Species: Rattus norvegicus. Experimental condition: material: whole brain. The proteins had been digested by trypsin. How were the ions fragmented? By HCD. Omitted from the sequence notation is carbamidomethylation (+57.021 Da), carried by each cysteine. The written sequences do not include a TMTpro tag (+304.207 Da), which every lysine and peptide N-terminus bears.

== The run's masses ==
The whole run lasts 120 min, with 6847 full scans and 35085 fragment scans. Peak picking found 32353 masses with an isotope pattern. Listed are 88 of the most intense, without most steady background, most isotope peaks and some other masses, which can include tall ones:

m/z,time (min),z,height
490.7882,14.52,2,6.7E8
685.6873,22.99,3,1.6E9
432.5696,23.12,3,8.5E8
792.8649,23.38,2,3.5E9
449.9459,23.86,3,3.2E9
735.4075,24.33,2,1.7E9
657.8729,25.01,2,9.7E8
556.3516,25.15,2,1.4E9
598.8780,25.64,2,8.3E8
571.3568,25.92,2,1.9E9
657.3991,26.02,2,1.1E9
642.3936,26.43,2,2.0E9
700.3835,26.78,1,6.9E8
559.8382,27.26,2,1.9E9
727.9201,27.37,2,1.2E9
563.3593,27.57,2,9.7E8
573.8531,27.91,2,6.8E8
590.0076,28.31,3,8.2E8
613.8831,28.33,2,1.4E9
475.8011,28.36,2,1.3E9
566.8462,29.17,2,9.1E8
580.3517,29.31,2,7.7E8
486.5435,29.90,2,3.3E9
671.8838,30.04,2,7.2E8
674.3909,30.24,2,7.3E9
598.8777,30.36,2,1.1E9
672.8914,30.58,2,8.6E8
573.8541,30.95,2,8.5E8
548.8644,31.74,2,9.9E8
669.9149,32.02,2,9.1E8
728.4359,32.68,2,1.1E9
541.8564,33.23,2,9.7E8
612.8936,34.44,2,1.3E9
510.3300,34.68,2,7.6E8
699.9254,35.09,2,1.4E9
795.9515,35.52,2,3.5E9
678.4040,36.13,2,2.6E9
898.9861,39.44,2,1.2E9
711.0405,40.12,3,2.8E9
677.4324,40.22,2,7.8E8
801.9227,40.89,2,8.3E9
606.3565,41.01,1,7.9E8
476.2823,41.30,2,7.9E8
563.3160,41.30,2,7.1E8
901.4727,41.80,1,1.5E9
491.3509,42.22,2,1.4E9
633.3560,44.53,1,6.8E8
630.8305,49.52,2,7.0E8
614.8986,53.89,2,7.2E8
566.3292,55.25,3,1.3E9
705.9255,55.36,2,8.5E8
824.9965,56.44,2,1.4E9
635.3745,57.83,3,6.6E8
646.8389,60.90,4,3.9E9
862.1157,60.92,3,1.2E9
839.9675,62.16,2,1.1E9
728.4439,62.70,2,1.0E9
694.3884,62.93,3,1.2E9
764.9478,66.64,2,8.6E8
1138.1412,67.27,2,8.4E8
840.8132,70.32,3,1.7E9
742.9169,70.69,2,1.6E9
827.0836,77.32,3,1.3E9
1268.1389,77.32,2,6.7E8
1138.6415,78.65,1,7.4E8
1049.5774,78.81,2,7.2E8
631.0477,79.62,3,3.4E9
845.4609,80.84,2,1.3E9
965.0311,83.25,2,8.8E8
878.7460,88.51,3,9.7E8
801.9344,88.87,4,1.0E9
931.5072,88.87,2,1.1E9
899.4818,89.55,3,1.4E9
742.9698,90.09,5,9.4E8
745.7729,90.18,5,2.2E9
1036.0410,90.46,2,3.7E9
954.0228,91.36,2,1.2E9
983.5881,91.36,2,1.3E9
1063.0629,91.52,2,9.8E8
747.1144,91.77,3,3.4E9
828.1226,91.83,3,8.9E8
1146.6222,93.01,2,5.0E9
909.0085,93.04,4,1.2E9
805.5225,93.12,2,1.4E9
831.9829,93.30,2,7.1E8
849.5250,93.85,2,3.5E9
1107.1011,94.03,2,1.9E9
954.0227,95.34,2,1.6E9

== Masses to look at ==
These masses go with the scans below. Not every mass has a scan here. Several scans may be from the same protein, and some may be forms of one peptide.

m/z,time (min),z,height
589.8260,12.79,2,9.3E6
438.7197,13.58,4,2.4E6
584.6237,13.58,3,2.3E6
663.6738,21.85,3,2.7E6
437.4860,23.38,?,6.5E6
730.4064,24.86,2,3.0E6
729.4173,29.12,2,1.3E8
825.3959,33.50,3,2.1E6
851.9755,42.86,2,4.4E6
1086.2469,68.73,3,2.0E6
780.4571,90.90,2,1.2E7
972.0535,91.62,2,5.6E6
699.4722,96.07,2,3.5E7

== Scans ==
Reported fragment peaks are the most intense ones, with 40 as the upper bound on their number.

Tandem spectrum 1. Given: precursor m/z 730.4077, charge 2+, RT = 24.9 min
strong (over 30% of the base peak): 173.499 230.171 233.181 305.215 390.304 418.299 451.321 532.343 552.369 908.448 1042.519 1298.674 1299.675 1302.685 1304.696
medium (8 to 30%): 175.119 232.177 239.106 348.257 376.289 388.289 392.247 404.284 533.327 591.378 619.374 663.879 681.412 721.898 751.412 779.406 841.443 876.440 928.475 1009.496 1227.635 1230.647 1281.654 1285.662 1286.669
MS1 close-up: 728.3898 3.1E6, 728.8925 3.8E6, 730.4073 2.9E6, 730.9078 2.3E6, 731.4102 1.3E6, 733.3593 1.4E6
Interpreted peaks: 451.321: y1+ +K, 552.369: y2+ +T, 681.412: y3+ +E, 841.443: y4+ +C, 928.475: y5+ +S, 1042.519: y6+ +N, 418.299: b1+ +L, 532.343: b2+ +N, 619.374: b3+ +S, 779.406: b4+ +C, 908.448: b5+ +E, 1009.496: b6+ +T, 390.304: a1+, 591.378: a3+, 751.412: a4+, 721.898: prec-NH3++, 305.215: intact tag
Candidates:
1) LNSCETK | 99%

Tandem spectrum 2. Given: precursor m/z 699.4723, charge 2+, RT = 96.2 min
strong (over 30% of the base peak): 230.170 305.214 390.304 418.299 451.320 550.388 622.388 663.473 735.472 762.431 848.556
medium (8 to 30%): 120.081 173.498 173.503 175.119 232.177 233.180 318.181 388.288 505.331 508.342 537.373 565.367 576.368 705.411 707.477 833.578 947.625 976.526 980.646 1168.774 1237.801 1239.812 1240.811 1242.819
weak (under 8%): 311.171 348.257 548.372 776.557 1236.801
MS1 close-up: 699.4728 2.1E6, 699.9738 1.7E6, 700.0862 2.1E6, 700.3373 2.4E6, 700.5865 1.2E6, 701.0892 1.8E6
Interpreted peaks: 451.320: y1+ +K, 550.388: y2+ +V, 663.473: y3+ +L, 776.557: y4+ +L, 833.578: y5+ +G, 980.646: y6+ +F, 418.299: b1+ +L, 565.367: b2+ +F, 622.388: b3+ +G, 735.472: b4+ +L, 848.556: b5+ +L, 947.625: b6+ +V, 390.304: a1+, 537.373: a2+, 707.477: a4+, 318.181: int(FGL), 120.081: immonium F, 305.214: intact tag
Candidates:
1) LFGLLVK | 99%

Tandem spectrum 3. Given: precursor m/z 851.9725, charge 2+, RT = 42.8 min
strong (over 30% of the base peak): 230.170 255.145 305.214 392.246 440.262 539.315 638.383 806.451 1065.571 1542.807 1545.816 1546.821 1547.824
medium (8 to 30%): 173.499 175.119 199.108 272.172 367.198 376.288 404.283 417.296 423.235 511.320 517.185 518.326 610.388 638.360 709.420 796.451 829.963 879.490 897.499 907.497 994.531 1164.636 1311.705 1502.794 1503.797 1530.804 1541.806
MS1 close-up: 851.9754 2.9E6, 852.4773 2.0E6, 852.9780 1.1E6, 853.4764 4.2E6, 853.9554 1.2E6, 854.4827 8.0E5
Interpreted peaks: 175.119: y1+ +R, 272.172: y2+ +P, 440.262: y4+ +PA, 638.360: y6+ +PT, 806.451: y8+ +PA, 907.497: y9+ +T, 994.531: y10+ +S, 1164.636: y12+ +VA, 1311.705: y13+ +F, 392.246: b1+ +S, 539.315: b2+ +F, 638.383: b3+ +V, 709.420: b4+ +A, 796.451: b5+ +S, 897.499: b6+ +T, 255.145: y2-NH3+, 423.235: y4-NH3+, 879.490: b6-H2O+, 511.320: a2+, 610.388: a3+, 199.108: int(TP), 367.198: int(TPAP), 305.214: intact tag
Candidates:
1) SFVASTPAPTPAPR | 99%

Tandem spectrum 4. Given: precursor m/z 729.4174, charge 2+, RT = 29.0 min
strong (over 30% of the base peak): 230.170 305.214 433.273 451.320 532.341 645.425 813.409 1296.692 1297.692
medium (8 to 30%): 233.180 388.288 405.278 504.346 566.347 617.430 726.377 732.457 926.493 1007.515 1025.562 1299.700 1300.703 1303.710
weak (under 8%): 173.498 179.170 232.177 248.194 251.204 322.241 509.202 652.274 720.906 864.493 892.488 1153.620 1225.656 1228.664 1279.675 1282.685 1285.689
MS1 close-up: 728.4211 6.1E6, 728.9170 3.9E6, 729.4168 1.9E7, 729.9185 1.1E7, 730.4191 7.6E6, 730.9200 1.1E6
Interpreted peaks: 451.320: y1+ +K, 566.347: y2+ +D, 726.377: y3+ +C, 813.409: y4+ +S, 926.493: y5+ +I, 1025.562: y6+ +V, 433.273: b1+ +Q, 532.341: b2+ +V, 645.425: b3+ +I, 732.457: b4+ +S, 892.488: b5+ +C, 1007.515: b6+ +D, 405.278: a1+, 504.346: a2+, 617.430: a3+, 864.493: a5+, 720.906: prec-NH3++, 305.214: intact tag
Candidates:
1) QVISCDK | 99%

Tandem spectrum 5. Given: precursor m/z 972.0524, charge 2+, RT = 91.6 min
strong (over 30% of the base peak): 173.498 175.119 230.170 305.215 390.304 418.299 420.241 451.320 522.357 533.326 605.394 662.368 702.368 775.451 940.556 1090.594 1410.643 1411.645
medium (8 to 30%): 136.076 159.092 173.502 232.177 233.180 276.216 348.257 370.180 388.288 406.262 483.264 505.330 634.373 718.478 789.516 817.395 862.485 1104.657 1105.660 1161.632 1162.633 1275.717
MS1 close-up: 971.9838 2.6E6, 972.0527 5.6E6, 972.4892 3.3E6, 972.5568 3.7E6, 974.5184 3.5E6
Interpreted peaks: 451.320: y1+ +K, 522.357: y2+ +A, 420.241: b1+ +D, 533.326: b2+ +L, 662.368: b3+ +E, 775.451: b4+ +I, 862.485: b5+ +S, 1090.594: b7+ +ID, 1161.632: b8+ +A, 605.394: y3-CH4SO+, 718.478: y4-CH4SO+, 789.516: y5-CH4SO+, 1104.657: y8-CH4SO+, 505.330: a2+, 634.373: a3+, 305.215: intact tag, 1105.660: y8-CH4SO+ 13C, 1162.633: b8+ 13C
Candidates:
1) DLEISIDALM[Oxidation]AK | 99%

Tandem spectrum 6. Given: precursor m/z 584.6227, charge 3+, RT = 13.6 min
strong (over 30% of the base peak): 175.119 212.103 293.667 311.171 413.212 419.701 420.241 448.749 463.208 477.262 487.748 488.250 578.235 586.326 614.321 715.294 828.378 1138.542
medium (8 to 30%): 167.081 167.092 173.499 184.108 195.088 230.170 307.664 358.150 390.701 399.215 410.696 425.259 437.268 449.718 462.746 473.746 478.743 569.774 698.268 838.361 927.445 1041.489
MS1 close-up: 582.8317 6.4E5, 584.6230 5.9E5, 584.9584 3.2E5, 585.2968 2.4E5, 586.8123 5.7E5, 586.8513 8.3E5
Interpreted peaks: 175.119: y1+ +R, 463.208: y3+ +CQ, 578.235: y4+ +D, 715.294: y5+ +H, 358.150: y5++, 828.378: y6+ +L, 927.445: y7+ +V, 1041.489: y8+ +N, 1138.542: y9+ +P, 569.774: y9++, 420.241: b1+ +D, 477.262: b2+ +G, 614.321: b3+ +H, 307.664: b3++, 413.212: b5++ +PN, 462.746: b6++ +V, 698.268: y5-NH3+, 586.326: a3+, 167.092: int(GH-CO), 184.108: int(PN-CO), 195.088: int(GH), 212.103: int(PN), 311.171: int(PNV)
Candidates:
1) DGHPNVLHDCQR | 99%

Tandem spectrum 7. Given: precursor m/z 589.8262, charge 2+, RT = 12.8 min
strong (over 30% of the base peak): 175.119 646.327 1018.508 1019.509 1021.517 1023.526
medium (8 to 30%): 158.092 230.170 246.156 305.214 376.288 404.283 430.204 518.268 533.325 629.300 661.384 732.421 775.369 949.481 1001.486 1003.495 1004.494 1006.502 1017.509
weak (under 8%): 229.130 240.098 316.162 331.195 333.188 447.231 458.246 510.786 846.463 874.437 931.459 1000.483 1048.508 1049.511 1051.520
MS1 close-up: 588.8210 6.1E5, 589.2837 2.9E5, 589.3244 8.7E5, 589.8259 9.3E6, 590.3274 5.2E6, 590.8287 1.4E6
Interpreted peaks: 175.119: y1+ +R, 246.156: y2+ +A, 333.188: y3+ +S, 447.231: y4+ +N, 518.268: y5+ +A, 646.327: y6+ +Q, 775.369: y7+ +E, 404.283: b1+ +V, 533.325: b2+ +E, 661.384: b3+ +Q, 732.421: b4+ +A, 846.463: b5+ +N, 158.092: y1-NH3+, 229.130: y2-NH3+, 316.162: y3-NH3+, 430.204: y4-NH3+, 629.300: y6-NH3+, 376.288: a1+, 305.214: intact tag
Candidates:
1) VEQANSAR | 99%

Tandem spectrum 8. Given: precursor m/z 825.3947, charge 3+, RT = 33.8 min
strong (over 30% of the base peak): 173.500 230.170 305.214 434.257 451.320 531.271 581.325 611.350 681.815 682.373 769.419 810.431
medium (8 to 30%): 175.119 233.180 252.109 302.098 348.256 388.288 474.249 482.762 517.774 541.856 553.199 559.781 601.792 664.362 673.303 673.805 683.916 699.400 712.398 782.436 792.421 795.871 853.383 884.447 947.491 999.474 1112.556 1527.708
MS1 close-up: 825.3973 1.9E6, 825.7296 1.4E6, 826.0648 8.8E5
Interpreted peaks: 451.320: y1+ +K, 611.350: y2+ +C, 712.398: y3+ +T, 769.419: y4+ +G, 884.447: y5+ +D, 999.474: y6+ +D, 1112.556: y7+ +L, 434.257: b1+ +E, 581.325: b2+ +F, 682.373: b3+ +T, 810.431: b4+ +Q, 947.491: b5+ +H, 474.249: b5++, 531.271: b6++ +N, 559.781: b7++ +G, 681.815: b9++ +ED, 795.871: b11++ +LD, 853.383: b12++ +D, 664.362: b3-H2O+, 792.421: b4-H2O+, 673.303: b9-NH3++, 782.436: a4+, 252.109: int(HN), 302.098: int(GED), 305.214: intact tag, 673.805: b9-NH3++ 13C
Candidates:
1) EFTQHNGEDLDDGTCK | 99%

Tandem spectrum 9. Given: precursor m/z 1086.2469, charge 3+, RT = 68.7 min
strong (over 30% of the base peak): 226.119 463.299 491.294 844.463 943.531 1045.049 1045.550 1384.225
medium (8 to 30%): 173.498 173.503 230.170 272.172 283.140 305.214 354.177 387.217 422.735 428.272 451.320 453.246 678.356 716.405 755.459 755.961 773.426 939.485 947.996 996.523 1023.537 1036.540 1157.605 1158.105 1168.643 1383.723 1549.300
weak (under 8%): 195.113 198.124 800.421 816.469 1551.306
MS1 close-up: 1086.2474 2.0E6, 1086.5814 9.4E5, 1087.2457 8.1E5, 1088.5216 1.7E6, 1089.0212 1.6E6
Interpreted peaks: 272.172: y2+ +PR, 428.272: y3+ +R, 800.421: y14++, 947.996: y17++ +PPT, 996.523: y18++ +P, 1045.049: y19++ +P, 1157.605: y21++ +PQ, 1383.723: y26++, 491.294: b1+ +W, 716.405: b3+ +PQ, 773.426: b4+ +G, 844.463: b5+ +A, 943.531: b6+ +V, 1168.643: b8+ +PQ, 1036.540: y19-NH3++, 463.299: a1+, 816.469: a5+, 195.113: int(PP), 198.124: int(PQ-CO), 226.119: int(PQ), 283.140: int(PQG), 354.177: int(PQGA), 453.246: int(PQGAV), 305.214: intact tag, 1045.550: y19++ 13C, 1158.105: y21++ 13C
Candidates:
1) WPQGAVPQPPPPTPTTTEITTTPERPR | 90%

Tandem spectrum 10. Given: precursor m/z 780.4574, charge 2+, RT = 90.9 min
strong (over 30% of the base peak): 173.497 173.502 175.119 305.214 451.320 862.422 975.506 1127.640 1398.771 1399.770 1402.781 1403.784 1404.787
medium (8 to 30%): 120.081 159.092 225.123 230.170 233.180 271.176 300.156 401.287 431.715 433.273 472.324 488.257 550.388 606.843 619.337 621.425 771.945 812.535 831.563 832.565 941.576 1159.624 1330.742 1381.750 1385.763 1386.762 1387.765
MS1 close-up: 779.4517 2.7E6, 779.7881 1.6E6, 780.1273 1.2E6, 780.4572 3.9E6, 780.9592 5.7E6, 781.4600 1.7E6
Interpreted peaks: 175.119: y1+ +R, 401.287: y3+ +IL, 472.324: y4+ +A, 812.535: y7+ +NLL, 941.576: y8+ +E, 1127.640: y10+ +GE, 433.273: b1+ +Q, 619.337: b3+ +GE, 862.422: b5+ +EN, 975.506: b6+ +L, 1159.624: b8+ +LA, 271.176: y2-NH3+, 771.945: prec-NH3++, 305.214: intact tag
Candidates:
1) QGEENLLAILR | 99%

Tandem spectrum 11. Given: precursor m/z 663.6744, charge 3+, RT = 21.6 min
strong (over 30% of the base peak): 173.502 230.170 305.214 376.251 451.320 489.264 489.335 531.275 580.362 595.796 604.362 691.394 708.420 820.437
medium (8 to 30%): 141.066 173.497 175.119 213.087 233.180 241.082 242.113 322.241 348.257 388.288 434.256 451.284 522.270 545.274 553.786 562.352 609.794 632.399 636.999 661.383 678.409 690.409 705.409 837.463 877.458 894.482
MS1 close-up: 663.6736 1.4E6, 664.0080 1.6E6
Interpreted peaks: 451.320: y1+ +K, 580.362: y2+ +E, 708.420: y3+ +Q, 837.463: y4+ +E, 376.251: b1+ +A, 489.335: b2+ +I, 604.362: b3+ +D, 705.409: b4+ +T, 562.352: y2-H2O+, 690.409: y3-H2O+, 691.394: y3-NH3+, 820.437: y4-NH3+, 348.257: a1+, 305.214: intact tag
Candidates:
1) AIDTNGM[Oxidation]EEQEK | 99%

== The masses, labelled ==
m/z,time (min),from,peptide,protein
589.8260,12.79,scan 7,VEQANSAR,Myo6
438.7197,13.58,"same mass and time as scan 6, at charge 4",DGHPNVLHDCQR,Hip1r
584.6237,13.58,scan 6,DGHPNVLHDCQR,Hip1r
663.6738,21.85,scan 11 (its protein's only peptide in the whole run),AIDTNGM[Oxidation]EEQEK,Efr3a (rests on one peptide)
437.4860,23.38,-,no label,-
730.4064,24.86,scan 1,LNSCETK,Camsap1
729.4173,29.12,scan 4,QVISCDK,Diras2
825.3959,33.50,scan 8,EFTQHNGEDLDDGTCK,Camsap1
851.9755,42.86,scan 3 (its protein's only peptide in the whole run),SFVASTPAPTPAPR,Phactr4 (rests on one peptide)
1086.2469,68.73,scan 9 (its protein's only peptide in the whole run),WPQGAVPQPPPPTPTTTEITTTPERPR,Cad (rests on one peptide)
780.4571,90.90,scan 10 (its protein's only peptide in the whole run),QGEENLLAILR,Slc35f1 (rests on one peptide)
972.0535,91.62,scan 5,DLEISIDALM[Oxidation]AK,Myo6
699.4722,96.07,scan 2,LFGLLVK,Huwe1 (or a close relative)

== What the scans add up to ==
- Scans 1 and 8: 2 peptides of Calmodulin-regulated spectrin-associated protein 1 (Camsap1, D3Z8E6). These scans cover residues 842-848 and 956-971 of its 1604 residues.
- Scans 5 and 7: 2 peptides of Unconventional myosin-VI (Myo6, A0A8I6ACM8). These scans cover residues 413-420 and 873-884 of its 1294 residues.